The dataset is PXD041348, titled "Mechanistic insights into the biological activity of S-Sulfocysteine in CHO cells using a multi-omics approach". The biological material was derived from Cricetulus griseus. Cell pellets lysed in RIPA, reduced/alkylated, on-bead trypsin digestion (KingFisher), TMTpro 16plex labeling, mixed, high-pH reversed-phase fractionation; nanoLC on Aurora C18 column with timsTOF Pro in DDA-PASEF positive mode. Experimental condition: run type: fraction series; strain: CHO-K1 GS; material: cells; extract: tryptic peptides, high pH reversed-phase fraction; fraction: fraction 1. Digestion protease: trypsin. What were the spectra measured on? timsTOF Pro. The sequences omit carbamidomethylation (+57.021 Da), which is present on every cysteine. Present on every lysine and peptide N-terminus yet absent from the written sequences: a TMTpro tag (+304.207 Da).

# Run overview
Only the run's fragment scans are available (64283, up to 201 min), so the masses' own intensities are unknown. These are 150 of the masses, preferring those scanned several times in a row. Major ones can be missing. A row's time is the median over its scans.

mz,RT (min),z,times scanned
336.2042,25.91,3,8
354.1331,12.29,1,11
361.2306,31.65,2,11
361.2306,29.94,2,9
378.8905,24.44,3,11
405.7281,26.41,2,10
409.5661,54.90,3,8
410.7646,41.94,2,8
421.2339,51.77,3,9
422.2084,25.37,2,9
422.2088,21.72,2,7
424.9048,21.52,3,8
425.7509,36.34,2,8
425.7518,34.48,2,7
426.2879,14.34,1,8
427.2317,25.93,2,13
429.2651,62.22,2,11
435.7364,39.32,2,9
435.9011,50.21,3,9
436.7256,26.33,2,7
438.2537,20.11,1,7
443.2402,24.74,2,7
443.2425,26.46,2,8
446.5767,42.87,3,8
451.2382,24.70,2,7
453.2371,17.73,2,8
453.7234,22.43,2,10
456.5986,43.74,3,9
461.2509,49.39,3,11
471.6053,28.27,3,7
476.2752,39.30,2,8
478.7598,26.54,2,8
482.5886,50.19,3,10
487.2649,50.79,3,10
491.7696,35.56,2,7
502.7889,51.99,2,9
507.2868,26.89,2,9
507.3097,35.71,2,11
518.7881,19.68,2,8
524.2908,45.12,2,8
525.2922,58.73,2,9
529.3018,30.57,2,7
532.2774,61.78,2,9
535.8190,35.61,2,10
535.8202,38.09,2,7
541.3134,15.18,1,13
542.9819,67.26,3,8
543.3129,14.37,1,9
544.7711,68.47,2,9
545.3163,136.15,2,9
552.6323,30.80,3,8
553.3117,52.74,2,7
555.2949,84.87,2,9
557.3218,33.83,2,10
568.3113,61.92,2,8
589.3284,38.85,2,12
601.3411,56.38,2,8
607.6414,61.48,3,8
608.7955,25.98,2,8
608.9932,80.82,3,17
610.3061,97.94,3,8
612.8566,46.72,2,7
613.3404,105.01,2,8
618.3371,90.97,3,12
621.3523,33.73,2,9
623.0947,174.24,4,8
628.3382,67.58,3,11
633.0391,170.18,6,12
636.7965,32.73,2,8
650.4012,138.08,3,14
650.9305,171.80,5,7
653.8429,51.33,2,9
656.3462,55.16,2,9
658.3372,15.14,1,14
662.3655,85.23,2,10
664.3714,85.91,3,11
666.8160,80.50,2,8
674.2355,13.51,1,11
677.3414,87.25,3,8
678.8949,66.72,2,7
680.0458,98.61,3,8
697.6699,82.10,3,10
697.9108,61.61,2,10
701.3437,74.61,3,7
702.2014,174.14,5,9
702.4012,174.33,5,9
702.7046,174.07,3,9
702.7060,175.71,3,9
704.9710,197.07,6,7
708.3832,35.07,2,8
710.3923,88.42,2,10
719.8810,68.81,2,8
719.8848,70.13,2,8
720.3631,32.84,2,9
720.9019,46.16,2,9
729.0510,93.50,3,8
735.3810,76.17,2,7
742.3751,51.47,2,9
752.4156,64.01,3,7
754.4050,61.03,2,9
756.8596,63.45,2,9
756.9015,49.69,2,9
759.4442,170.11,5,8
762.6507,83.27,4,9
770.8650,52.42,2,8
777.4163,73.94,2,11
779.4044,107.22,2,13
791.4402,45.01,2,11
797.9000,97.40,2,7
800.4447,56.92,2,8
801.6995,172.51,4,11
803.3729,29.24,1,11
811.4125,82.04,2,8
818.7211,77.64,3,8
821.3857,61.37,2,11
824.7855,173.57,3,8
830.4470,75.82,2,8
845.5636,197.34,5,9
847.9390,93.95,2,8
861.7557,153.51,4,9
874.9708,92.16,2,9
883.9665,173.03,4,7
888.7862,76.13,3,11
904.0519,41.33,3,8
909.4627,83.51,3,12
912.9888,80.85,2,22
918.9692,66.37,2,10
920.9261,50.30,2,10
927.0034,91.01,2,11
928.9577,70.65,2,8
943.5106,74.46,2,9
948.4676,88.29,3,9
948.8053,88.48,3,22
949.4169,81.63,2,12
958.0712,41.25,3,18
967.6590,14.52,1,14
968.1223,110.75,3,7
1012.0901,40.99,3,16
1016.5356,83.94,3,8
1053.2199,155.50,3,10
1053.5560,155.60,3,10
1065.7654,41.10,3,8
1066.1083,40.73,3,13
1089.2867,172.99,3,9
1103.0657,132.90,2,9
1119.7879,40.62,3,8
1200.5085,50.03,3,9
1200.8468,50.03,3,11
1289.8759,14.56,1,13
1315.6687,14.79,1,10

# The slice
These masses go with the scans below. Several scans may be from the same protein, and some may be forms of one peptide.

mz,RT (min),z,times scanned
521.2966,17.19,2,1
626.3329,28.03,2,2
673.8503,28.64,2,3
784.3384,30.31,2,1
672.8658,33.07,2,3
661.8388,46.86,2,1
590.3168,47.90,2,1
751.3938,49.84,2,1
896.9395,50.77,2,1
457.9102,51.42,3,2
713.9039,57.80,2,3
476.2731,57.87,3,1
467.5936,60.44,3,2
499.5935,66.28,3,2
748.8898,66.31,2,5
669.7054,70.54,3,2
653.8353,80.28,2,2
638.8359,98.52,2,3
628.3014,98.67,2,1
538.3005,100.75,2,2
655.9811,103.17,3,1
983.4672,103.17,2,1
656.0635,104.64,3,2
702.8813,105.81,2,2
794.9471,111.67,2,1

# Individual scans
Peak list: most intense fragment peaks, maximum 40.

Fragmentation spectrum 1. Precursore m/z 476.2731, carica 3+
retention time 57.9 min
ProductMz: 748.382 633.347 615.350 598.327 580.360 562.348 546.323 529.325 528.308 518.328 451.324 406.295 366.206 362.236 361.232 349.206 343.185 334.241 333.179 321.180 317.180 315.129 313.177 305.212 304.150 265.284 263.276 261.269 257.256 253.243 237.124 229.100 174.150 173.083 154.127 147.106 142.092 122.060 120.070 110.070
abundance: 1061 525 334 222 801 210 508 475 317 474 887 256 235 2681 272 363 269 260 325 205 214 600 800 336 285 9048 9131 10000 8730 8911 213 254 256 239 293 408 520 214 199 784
Peptide call: GPSSDVEK - 90%
From: Vigilin (Hdlbp, G3H4V0)
Peaks accounted for:
* 451.324 = y1 +K
* 580.360 = y2 +E
* 362.236 = b1 +G
* 546.323 = b3 +PS
* 633.347 = b4 +S
* 748.382 = b5 +D
* 562.348 = y2-H2O
* 528.308 = b3-H2O
* 615.350 = b4-H2O
* 334.241 = a1
* 518.328 = a3

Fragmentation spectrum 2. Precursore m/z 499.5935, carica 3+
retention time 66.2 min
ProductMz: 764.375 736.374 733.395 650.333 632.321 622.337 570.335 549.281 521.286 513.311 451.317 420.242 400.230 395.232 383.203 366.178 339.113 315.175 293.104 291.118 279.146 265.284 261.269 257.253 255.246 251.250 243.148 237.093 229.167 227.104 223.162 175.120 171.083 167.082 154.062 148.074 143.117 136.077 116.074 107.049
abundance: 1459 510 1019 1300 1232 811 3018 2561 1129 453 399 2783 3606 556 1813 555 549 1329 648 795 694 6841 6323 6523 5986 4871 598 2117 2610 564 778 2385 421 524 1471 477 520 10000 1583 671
Peptide call: DETNYGIPQR - 99%
From: Small ribosomal subunit protein RACK1 (Rack1, A0A8C2MBB0)
Peaks accounted for:
* 175.120 = y1 +R
* 400.230 = y3 +PQ
* 513.311 = y4 +I
* 570.335 = y5 +G
* 733.395 = y6 +Y
* 420.242 = b1 +D
* 549.281 = b2 +E
* 650.333 = b3 +T
* 764.375 = b4 +N
* 383.203 = y3-NH3
* 632.321 = b3-H2O
* 521.286 = a2
* 622.337 = a3
* 736.374 = a4
* 136.077 = Y immonium

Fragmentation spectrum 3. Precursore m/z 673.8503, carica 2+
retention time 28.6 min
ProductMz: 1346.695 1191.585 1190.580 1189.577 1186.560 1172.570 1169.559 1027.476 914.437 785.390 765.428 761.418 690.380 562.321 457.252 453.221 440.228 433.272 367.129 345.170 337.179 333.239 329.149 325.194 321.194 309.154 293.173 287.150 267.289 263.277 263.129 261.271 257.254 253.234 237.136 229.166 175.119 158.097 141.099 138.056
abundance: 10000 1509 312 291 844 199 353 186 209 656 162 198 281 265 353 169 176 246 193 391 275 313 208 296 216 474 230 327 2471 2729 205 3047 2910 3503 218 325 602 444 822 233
Peptide call: QEAGAEGGPAR - 90%
From: Box C/D snoRNA protein 1 (Znhit6, A0A8C2MGK8)
Peaks accounted for:
* 175.119 = y1 +R
* 457.252 = y5
* 785.390 = y9
* 914.437 = y10 +E
* 433.272 = b1 +Q
* 562.321 = b2 +E
* 690.380 = b4 +AG
* 761.418 = b5 +A
* 1172.570 = b10
* 440.228 = y5-NH3
* 1346.695 = parent

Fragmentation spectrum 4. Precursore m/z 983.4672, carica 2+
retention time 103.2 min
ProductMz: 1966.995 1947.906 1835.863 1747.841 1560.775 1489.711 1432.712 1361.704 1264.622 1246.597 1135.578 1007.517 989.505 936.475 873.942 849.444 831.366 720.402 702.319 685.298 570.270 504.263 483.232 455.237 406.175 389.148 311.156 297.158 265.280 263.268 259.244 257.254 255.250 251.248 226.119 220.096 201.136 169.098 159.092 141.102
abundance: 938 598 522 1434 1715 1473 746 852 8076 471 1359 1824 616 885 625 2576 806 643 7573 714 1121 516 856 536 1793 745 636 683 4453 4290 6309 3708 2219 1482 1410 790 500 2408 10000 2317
Peptide call: AACLESAQEPAGAWSN - 99%
From: Vigilin (Hdlbp, G3H4V0)
Peaks accounted for:
* 220.096 = y2 +SN
* 406.175 = y3 +W
* 702.319 = y7
* 831.366 = y8 +E
* 720.402 = b4
* 849.444 = b5 +E
* 936.475 = b6 +S
* 1007.517 = b7 +A
* 1135.578 = b8 +Q
* 1264.622 = b9 +E
* 1432.712 = b11 +PA
* 1489.711 = b12 +G
* 1560.775 = b13 +A
* 389.148 = y3-NH3
* 685.298 = y7-NH3
* 989.505 = b7-H2O
* 1246.597 = b9-H2O
* 141.102 = int. PA-CO
* 169.098 = int. PA
* 226.119 = int. PAG
* 297.158 = int. PAGA
* 570.270 = int. PAGAWS
* 159.092 = W immonium

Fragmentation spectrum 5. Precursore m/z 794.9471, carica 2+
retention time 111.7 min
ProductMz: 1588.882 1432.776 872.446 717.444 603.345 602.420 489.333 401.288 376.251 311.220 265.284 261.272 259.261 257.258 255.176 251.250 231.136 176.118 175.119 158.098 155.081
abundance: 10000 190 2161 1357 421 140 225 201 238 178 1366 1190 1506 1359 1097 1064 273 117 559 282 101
Peptide call: unknown

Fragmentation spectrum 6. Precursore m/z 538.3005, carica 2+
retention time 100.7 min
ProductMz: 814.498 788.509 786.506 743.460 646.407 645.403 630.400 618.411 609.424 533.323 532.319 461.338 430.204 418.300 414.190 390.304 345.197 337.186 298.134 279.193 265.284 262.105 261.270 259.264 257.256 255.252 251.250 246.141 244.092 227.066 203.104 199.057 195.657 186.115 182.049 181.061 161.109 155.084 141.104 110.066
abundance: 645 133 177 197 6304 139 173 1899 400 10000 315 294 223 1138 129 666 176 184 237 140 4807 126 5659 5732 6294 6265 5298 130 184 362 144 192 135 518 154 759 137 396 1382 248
Peptide call: IDLPAEN - 90%
From: Vigilin (Hdlbp, G3H4V0)
Peaks accounted for:
* 262.105 = y2 +EN
* 418.300 = b1 +I
* 533.323 = b2 +D
* 646.407 = b3 +L
* 743.460 = b4 +P
* 814.498 = b5 +A
* 244.092 = y2-H2O
* 390.304 = a1
* 618.411 = a3
* 786.506 = a5

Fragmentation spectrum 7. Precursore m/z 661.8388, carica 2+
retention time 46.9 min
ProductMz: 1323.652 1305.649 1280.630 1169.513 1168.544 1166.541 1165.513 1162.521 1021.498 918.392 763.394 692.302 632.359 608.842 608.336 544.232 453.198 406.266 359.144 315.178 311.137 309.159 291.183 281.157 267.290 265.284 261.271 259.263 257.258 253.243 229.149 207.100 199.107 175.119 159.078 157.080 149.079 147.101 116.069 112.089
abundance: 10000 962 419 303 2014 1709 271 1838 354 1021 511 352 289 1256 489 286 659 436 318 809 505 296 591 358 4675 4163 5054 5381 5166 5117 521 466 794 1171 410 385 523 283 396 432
Peptide call: unknown

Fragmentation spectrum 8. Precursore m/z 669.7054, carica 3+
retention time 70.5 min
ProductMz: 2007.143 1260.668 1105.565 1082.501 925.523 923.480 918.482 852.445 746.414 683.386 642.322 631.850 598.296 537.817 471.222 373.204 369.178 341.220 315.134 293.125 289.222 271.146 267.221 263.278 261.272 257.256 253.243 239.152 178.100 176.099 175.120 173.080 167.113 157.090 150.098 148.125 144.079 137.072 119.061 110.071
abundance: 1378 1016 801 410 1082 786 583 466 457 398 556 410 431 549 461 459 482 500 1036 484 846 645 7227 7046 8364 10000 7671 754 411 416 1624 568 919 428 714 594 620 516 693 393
Peptide call: VEVDGEKPGPTDR - 65%
From: Rho guanine nucleotide exchange factor 1 (A0A8C2LAQ4), if the peptide is right
Peaks accounted for:
* 175.120 = y1 +R
* 642.322 = y6
* 537.817 = y7²⁺ +K
* 1260.668 = y9 +GE
* 683.386 = b7²⁺
* 471.222 = y4-NH3

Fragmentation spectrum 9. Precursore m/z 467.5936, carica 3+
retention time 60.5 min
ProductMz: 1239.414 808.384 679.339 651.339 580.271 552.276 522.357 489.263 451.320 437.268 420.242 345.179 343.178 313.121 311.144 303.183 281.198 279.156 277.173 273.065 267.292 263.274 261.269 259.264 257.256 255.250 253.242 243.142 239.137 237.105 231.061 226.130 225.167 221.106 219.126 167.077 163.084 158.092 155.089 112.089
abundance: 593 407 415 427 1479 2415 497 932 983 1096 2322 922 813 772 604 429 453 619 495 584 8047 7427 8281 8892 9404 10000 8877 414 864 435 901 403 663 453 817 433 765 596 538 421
Peptide call: DCVEAAK - 90%
From: Vigilin (Hdlbp, G3H4V0)
Peaks accounted for:
* 451.320 = y1 +K
* 522.357 = y2 +A
* 420.242 = b1 +D
* 580.271 = b2 +C
* 679.339 = b3 +V
* 808.384 = b4 +E
* 552.276 = a2
* 651.339 = a3

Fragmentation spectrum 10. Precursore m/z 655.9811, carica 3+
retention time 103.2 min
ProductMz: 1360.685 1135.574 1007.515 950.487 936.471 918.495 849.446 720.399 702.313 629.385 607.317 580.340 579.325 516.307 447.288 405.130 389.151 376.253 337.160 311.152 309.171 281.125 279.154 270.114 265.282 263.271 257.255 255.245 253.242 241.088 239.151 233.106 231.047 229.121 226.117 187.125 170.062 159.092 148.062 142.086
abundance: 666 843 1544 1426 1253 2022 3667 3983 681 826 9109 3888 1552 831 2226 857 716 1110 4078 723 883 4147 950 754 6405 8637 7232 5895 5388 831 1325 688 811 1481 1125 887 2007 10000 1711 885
The same neutral mass as scan 4, in a different charge state and at about the same time. Recurring here: that scan's b4, b5, b6, b7, b8 and y7.
Peptide call: AACLESAQEPAGAWSN - 99%
From: Vigilin (Hdlbp, G3H4V0)
Peaks accounted for:
* 702.313 = y7
* 376.253 = b1 +A
* 447.288 = b2 +A
* 607.317 = b3 +C
* 720.399 = b4 +L
* 849.446 = b5 +E
* 936.471 = b6 +S
* 1007.515 = b7 +A
* 1135.574 = b8 +Q
* 389.151 = y3-NH3
* 579.325 = a3
* 226.117 = int. PAG
* 159.092 = W immonium

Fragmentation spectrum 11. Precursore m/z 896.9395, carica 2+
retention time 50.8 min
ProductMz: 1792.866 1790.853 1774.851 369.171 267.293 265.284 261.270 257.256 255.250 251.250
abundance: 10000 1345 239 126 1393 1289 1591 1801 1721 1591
Peptide call: CETCGTEEAK - 60%
From: Box C/D snoRNA protein 1 (Znhit6, A0A8C2MGK8), if the peptide is right
Peaks accounted for:
* 1792.866 = parent

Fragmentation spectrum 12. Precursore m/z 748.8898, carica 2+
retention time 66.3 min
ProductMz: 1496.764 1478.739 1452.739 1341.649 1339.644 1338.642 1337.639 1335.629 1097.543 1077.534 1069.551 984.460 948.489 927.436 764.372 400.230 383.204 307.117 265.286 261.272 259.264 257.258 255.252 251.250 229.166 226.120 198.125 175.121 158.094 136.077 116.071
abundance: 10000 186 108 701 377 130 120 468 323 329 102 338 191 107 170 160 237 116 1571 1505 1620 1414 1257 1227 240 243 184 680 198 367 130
The same neutral mass as scan 2, at another charge and at about the same time. The peaks in common include that scan's b4, y1 and y3.
Peptide call: DETNYGIPQR - 90%
From: Small ribosomal subunit protein RACK1 (Rack1, A0A8C2MBB0)
Peaks accounted for:
* 175.121 = y1 +R
* 400.230 = y3 +PQ
* 948.489 = y8
* 1077.534 = y9 +E
* 764.372 = b4
* 927.436 = b5 +Y
* 984.460 = b6 +G
* 1097.543 = b7 +I
* 158.094 = y1-NH3
* 383.204 = y3-NH3
* 1069.551 = a7
* 1496.764 = parent
* 136.077 = Y immonium

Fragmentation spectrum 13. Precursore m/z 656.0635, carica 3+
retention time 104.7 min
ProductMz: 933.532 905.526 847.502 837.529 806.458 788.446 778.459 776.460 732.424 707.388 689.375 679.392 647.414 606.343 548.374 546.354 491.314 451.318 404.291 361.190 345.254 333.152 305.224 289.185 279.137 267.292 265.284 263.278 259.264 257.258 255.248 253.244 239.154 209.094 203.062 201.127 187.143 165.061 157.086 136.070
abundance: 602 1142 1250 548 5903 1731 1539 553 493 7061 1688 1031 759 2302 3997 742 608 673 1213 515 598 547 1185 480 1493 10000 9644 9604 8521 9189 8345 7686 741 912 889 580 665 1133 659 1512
Peptide call: LQTQASATVTIPK - 70%
From: Vigilin (Hdlbp, G3H4V0), if the peptide is right
Peaks accounted for:
* 451.318 = y1 +K
* 548.374 = y2 +P
* 546.354 = b2 +LQ
* 647.414 = b3 +T
* 933.532 = b6 +QAS

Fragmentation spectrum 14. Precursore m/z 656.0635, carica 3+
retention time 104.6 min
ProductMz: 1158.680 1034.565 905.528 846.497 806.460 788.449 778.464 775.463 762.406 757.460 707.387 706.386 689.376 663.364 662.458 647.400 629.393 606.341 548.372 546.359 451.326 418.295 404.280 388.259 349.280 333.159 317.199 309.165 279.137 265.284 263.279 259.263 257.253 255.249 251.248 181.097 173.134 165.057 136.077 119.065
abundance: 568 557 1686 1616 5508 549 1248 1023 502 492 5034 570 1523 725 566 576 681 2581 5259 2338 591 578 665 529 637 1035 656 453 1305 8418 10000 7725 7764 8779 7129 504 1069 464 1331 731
Peptide call: LQTQASATVTIPK - 90%
From: Vigilin (Hdlbp, G3H4V0)
Peaks accounted for:
* 451.326 = y1 +K
* 548.372 = y2 +P
* 418.295 = b1 +L
* 546.359 = b2 +Q
* 647.400 = b3 +T
* 775.463 = b4 +Q
* 846.497 = b5 +A
* 629.393 = b3-H2O
* 757.460 = b4-H2O

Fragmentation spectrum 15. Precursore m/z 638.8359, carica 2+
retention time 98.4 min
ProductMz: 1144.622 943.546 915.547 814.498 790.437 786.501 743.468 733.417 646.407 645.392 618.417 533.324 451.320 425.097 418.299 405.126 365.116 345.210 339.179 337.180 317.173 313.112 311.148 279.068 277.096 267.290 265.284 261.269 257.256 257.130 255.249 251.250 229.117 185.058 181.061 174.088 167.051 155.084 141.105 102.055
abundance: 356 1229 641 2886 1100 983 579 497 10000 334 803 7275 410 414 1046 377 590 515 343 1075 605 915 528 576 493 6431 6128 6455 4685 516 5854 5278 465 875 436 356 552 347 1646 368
Against scan 6, the neutral mass is about 201.07 Da heavier. Recurring here: that scan's b1, b2, b3, b4 and b5.
Peptide call: IDLPAENSN - 99%
From: Vigilin (Hdlbp, G3H4V0)
Peaks accounted for:
* 418.299 = b1 +I
* 533.324 = b2 +D
* 646.407 = b3 +L
* 743.468 = b4 +P
* 814.498 = b5 +A
* 943.546 = b6 +E
* 1144.622 = b8 +NS
* 618.417 = a3
* 786.501 = a5
* 915.547 = a6
* 102.055 = E immonium

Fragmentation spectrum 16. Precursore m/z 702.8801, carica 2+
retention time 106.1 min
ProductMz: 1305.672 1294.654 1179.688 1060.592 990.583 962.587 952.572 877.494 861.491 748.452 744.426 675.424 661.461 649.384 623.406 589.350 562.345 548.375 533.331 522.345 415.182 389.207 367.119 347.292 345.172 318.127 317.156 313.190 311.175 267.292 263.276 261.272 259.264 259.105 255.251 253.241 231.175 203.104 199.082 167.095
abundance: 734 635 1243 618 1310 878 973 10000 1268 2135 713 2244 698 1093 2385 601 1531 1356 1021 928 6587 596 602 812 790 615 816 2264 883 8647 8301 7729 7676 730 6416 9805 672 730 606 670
Peptide call: TGVSVEIPPSD - 99%
From: Vigilin (Hdlbp, G3H4V0)
Peaks accounted for:
* 318.127 = y3 +PSD
* 415.182 = y4 +P
* 649.384 = b4
* 748.452 = b5 +V
* 877.494 = b6 +E
* 990.583 = b7 +I
* 962.587 = a7

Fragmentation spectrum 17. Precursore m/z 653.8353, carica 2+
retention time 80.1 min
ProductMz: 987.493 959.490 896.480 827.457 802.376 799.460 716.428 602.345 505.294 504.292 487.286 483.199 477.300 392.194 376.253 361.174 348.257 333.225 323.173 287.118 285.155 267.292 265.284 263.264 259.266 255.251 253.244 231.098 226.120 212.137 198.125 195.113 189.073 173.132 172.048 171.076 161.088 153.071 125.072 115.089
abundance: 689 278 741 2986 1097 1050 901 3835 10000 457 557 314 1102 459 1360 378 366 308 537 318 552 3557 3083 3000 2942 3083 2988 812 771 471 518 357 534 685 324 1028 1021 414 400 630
Peptide call: AEPPQCTSL - 98%
From: Small ribosomal subunit protein RACK1 (Rack1, A0A8C2MBB0)
Peaks accounted for:
* 802.376 = y7
* 376.253 = b1 +A
* 505.294 = b2 +E
* 602.345 = b3 +P
* 827.457 = b5 +PQ
* 987.493 = b6 +C
* 487.286 = b2-H2O
* 348.257 = a1
* 477.300 = a2
* 799.460 = a5
* 959.490 = a6
* 195.113 = int. PP
* 198.125 = int. PQ-CO
* 226.120 = int. PQ
* 323.173 = int. PPQ
* 483.199 = int. PPQC

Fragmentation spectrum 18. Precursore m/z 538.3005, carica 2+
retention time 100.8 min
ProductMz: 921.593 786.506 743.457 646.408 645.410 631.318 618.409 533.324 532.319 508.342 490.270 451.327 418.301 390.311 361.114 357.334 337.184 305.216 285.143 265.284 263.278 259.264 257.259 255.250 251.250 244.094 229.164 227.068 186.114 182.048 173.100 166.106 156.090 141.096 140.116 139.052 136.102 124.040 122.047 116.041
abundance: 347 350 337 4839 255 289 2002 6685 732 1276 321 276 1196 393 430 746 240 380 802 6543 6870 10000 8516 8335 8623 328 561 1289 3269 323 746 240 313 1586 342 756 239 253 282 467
The same precursor as scan 6 and at about the same time. Recurring here: scan 6's b1, b2, b3 and b4.
Peptide call: IDLPAEN - 80%
From: Vigilin (Hdlbp, G3H4V0), if the peptide is right
Peaks accounted for:
* 418.301 = b1 +I
* 533.324 = b2 +D
* 646.408 = b3 +L
* 743.457 = b4 +P
* 244.094 = y2-H2O
* 390.311 = a1
* 618.409 = a3
* 305.216 = intact tag

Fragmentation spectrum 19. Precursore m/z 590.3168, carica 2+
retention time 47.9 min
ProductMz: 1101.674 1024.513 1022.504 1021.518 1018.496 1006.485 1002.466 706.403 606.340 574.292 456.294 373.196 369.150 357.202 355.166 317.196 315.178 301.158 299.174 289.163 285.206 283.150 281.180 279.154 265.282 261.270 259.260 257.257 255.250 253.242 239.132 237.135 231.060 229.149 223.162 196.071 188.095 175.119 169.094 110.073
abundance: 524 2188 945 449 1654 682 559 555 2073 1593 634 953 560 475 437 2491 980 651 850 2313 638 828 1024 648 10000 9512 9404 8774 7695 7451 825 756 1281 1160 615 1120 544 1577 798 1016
Peptide call: SVDVADNR - 90%
From: Ankyrin repeat and SOCS box-containing 3 (Asb3, A0A8C2QC95)
Peaks accounted for:
* 175.119 = y1 +R
* 289.163 = y2 +N
* 574.292 = y5 +VAD
* 606.340 = b3 +SVD

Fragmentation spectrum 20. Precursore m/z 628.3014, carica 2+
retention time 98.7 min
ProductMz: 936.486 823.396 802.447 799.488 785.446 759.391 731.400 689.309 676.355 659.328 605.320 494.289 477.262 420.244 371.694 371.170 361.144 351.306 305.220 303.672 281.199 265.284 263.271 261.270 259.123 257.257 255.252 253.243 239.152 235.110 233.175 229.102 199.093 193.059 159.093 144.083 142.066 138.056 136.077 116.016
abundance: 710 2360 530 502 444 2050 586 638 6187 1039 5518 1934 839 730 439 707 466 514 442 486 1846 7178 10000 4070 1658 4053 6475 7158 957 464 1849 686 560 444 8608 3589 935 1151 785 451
Peptide call: DGQAM[Oxidation]LWD - 99%
From: Small ribosomal subunit protein RACK1 (Rack1, A0A8C2MBB0)
Peaks accounted for:
* 420.244 = b1 +D
* 477.262 = b2 +G
* 605.320 = b3 +Q
* 676.355 = b4 +A
* 823.396 = b5 +M[Oxidation]
* 936.486 = b6 +L
* 659.328 = b4-NH3
* 759.391 = b5-CH4SO
* 159.093 = W immonium

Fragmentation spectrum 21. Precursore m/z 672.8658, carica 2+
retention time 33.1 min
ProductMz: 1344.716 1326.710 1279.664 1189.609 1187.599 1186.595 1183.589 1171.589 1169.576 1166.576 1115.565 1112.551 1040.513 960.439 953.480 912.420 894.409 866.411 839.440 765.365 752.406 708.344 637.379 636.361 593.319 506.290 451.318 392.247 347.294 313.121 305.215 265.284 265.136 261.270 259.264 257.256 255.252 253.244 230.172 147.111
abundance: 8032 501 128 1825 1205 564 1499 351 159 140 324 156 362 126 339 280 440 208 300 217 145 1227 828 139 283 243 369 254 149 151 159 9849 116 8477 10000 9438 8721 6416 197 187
Peptide call: SNSDGEK - 90%
From: Guanine nucleotide-binding protein G(s) subunit alpha (GNAS, Q8R4A8)
Peaks accounted for:
* 451.318 = y1 +K
* 637.379 = y3 +GE
* 752.406 = y4 +D
* 839.440 = y5 +S
* 953.480 = y6 +N
* 392.247 = b1 +S
* 506.290 = b2 +N
* 593.319 = b3 +S
* 708.344 = b4 +D
* 765.365 = b5 +G
* 894.409 = b6 +E
* 866.411 = a6
* 1344.716 = parent
* 305.215 = intact tag

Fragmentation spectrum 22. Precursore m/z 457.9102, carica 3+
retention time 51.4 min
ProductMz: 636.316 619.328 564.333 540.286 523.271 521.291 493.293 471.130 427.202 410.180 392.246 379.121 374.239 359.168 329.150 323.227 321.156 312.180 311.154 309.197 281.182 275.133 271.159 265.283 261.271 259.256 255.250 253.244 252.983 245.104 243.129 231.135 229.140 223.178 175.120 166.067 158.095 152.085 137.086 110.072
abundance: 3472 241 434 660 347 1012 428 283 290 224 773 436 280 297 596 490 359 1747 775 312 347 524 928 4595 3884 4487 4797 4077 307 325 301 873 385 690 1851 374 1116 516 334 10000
Peptide call: SEDVPLDHR - 99%
From: Vigilin (Hdlbp, G3H4V0)
Peaks accounted for:
* 175.120 = y1 +R
* 312.180 = y2 +H
* 427.202 = y3 +D
* 540.286 = y4 +L
* 392.246 = b1 +S
* 521.291 = b2 +E
* 636.316 = b3 +D
* 158.095 = y1-NH3
* 410.180 = y3-NH3
* 523.271 = y4-NH3
* 619.328 = y5-H2O
* 493.293 = a2
* 110.072 = H immonium

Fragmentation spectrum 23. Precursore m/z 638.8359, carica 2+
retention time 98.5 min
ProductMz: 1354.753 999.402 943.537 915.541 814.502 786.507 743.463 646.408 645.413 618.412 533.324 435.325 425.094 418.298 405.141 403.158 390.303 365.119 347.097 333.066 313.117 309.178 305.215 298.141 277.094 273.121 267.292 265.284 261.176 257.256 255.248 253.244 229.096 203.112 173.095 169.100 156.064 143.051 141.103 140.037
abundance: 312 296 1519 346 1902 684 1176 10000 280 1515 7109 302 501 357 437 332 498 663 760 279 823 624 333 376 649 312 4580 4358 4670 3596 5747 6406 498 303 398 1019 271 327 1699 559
The same precursor as scan 15 and at about the same time. Shared peaks include that scan's b1, b2, b3, b4, b5 and b6.
Peptide call: IDLPAENSN - 98%
From: Vigilin (Hdlbp, G3H4V0)
Peaks accounted for:
* 418.298 = b1 +I
* 533.324 = b2 +D
* 646.408 = b3 +L
* 743.463 = b4 +P
* 814.502 = b5 +A
* 943.537 = b6 +E
* 390.303 = a1
* 618.412 = a3
* 786.507 = a5
* 915.541 = a6
* 298.141 = int. PAE
* 305.215 = intact tag

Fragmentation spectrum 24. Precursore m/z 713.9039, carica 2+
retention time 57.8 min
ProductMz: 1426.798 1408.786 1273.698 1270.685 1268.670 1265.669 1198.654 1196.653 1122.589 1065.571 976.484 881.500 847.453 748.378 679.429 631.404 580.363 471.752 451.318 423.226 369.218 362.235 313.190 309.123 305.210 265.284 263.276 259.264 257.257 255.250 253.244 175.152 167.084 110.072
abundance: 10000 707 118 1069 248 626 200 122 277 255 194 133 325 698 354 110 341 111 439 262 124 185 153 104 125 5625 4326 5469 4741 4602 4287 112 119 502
The same neutral mass as scan 1, in a different charge state and at about the same time. The peaks in common include scan 1's b1, b5, y1 and y2.
Peptide call: GPSSDVEK - 90%
From: Vigilin (Hdlbp, G3H4V0)
Peaks accounted for:
* 451.318 = y1 +K
* 580.363 = y2 +E
* 679.429 = y3 +V
* 1065.571 = y7
* 362.235 = b1 +G
* 748.378 = b5
* 847.453 = b6 +V
* 976.484 = b7 +E
* 1426.798 = parent

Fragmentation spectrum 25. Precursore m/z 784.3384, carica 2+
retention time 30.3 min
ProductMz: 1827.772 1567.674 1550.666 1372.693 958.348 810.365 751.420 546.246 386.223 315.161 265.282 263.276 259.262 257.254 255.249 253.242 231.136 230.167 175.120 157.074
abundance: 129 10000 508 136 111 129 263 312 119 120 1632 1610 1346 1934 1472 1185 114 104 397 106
Peptide call: CQCGPDCPNR - 90%
From: Histone-lysine N-methyltransferase SUV39H2 (I79_001814, G3GVR7)
Peaks accounted for:
* 175.120 = y1 +R
* 546.246 = y4 +CPN
* 810.365 = b4
* 958.348 = y8-NH3
* 1567.674 = parent

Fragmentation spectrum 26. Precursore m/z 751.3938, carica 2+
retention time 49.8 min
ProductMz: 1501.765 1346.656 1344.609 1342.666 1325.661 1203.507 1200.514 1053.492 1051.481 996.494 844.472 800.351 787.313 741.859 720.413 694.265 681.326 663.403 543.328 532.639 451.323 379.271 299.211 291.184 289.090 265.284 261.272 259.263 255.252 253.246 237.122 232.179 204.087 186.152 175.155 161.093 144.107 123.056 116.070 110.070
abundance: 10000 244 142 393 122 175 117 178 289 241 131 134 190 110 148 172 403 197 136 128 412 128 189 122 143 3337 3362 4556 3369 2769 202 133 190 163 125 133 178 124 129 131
Peptide call: TCDTGPDK - 90%
From: Ankyrin repeat and SOCS box-containing 3 (Asb3, A0A8C2QC95)
Peaks accounted for:
* 451.323 = y1 +K
* 663.403 = y3 +PD
* 681.326 = b3 +TCD
* 1051.481 = b7

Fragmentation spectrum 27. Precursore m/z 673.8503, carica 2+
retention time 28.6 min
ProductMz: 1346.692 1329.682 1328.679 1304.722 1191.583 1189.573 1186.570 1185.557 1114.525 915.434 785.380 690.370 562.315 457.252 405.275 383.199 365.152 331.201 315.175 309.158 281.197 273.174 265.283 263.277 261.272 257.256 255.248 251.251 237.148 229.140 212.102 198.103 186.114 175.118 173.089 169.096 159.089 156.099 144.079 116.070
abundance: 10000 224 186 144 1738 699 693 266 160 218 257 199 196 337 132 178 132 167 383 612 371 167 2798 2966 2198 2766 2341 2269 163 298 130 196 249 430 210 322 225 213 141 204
The same precursor as scan 3 and at about the same time. Recurring here: that scan's b2, b4, y1, y5 and y9.
Peptide call: QEAGAEGGPAR - 90%
From: Box C/D snoRNA protein 1 (Znhit6, A0A8C2MGK8)
Peaks accounted for:
* 175.118 = y1 +R
* 457.252 = y5
* 785.380 = y9
* 562.315 = b2 +QE
* 690.370 = b4 +AG
* 383.199 = y4-NH3
* 405.275 = a1
* 1346.692 = parent

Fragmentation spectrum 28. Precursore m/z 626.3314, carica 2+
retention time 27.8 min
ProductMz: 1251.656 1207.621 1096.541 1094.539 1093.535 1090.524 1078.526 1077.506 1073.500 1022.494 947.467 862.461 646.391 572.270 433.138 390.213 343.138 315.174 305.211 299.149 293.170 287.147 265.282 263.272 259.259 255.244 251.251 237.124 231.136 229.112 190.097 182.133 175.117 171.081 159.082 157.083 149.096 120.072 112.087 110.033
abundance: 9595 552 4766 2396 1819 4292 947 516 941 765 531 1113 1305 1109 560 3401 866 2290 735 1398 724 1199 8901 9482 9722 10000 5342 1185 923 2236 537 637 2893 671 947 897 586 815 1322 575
Peptide call: NQVTDTNR - 90%
From: Exocyst complex component (H671_8g19572, A0A061HWN1)
Peaks accounted for:
* 175.117 = y1 +R
* 390.213 = y3 +TN
* 646.391 = b3 +NQV
* 862.461 = b5 +TD
* 1251.656 = parent
* 112.087 = R-NH3 immonium

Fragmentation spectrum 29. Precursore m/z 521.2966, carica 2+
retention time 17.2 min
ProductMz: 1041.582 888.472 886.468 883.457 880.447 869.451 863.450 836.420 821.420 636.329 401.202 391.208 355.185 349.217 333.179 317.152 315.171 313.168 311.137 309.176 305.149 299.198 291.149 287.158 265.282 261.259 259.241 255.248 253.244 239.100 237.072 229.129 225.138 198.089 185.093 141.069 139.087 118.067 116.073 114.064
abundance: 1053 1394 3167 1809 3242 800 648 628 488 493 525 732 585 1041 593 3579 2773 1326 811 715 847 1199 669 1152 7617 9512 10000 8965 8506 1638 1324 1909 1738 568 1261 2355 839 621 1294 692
Peptide call: TTGTTTR - 55%
From: Small ribosomal subunit protein RACK1 (Rack1, A0A8C2MBB0), if the peptide is right
Peaks accounted for:
* 636.329 = y6
* 1041.582 = parent

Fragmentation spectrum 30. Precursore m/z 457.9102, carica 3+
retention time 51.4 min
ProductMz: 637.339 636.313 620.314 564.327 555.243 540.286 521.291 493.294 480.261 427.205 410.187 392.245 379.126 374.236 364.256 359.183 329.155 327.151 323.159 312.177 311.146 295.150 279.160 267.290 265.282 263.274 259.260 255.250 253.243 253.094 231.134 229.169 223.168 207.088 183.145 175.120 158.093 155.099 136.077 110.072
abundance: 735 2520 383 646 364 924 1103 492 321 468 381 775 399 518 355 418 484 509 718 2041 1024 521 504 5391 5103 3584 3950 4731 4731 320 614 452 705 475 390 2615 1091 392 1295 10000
Same precursor as scan 22 and at about the same time. The peaks in common include that scan's b1, b2, b3, y1, y2, y3 and y4.
Peptide call: SEDVPLDHR - 99%
From: Vigilin (Hdlbp, G3H4V0)
Peaks accounted for:
* 175.120 = y1 +R
* 312.177 = y2 +H
* 427.205 = y3 +D
* 540.286 = y4 +L
* 637.339 = y5 +P
* 392.245 = b1 +S
* 521.291 = b2 +E
* 636.313 = b3 +D
* 158.093 = y1-NH3
* 295.150 = y2-NH3
* 620.314 = y5-NH3
* 493.294 = a2
* 110.072 = H immonium

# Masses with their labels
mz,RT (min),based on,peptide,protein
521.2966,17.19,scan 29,TTGTTTR (uncertain),"Rack1, if the peptide is right"
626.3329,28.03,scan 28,NQVTDTNR,Exocyst complex component (A0A061HWN1)
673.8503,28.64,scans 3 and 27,QEAGAEGGPAR,Znhit6
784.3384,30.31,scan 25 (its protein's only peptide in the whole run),CQCGPDCPNR,Histone-lysine N-methyltransferase SUV39H2 (G3GVR7) (rests on one peptide)
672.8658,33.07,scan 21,SNSDGEK,GNAS
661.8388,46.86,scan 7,no label,-
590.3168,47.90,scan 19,SVDVADNR,Asb3
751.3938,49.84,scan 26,TCDTGPDK,Asb3
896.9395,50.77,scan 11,CETCGTEEAK (uncertain),"Znhit6, if the peptide is right"
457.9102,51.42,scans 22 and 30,SEDVPLDHR,Hdlbp
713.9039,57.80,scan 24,GPSSDVEK,Hdlbp
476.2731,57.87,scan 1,GPSSDVEK,Hdlbp
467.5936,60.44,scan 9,DCVEAAK,Hdlbp
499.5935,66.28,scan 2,DETNYGIPQR,Rack1
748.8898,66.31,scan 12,DETNYGIPQR,Rack1
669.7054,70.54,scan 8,VEVDGEKPGPTDR (uncertain),"Rho guanine nucleotide exchange factor 1 (A0A8C2LAQ4), if the peptide is right"
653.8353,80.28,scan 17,AEPPQCTSL,Rack1
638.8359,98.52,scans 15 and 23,IDLPAENSN,Hdlbp
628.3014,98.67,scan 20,DGQAM[Oxidation]LWD,Rack1
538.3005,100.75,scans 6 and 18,IDLPAEN,Hdlbp
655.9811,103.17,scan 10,AACLESAQEPAGAWSN,Hdlbp
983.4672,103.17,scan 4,AACLESAQEPAGAWSN,Hdlbp
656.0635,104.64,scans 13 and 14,LQTQASATVTIPK,Hdlbp
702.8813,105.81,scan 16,TGVSVEIPPSD,Hdlbp
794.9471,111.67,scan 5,no label,-

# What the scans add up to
- Scans 1, 4, 6, 9, 10, 14, 15, 16, 22, 23, 24 and 30: 8 peptides of Vigilin (Hdlbp, G3H4V0). These scans cover residues 51-66, 147-159, 325-335, 615-623, 704-711, 854-860 and 1129-1137 of its 1268 residues. Scans 13 and 18 may belong here too.
- Scans 2, 12, 17 and 20: 3 peptides of Small ribosomal subunit protein RACK1 (Rack1, A0A8C2MBB0). These scans cover residues 48-57, 213-220 and 281-289 of its 317 residues. Scan 29 may belong here too.
- Scans 19 and 26: 2 peptides of Ankyrin repeat and SOCS box-containing 3 (Asb3, A0A8C2QC95). These scans cover residues 74-81 and 312-319 of its 564 residues.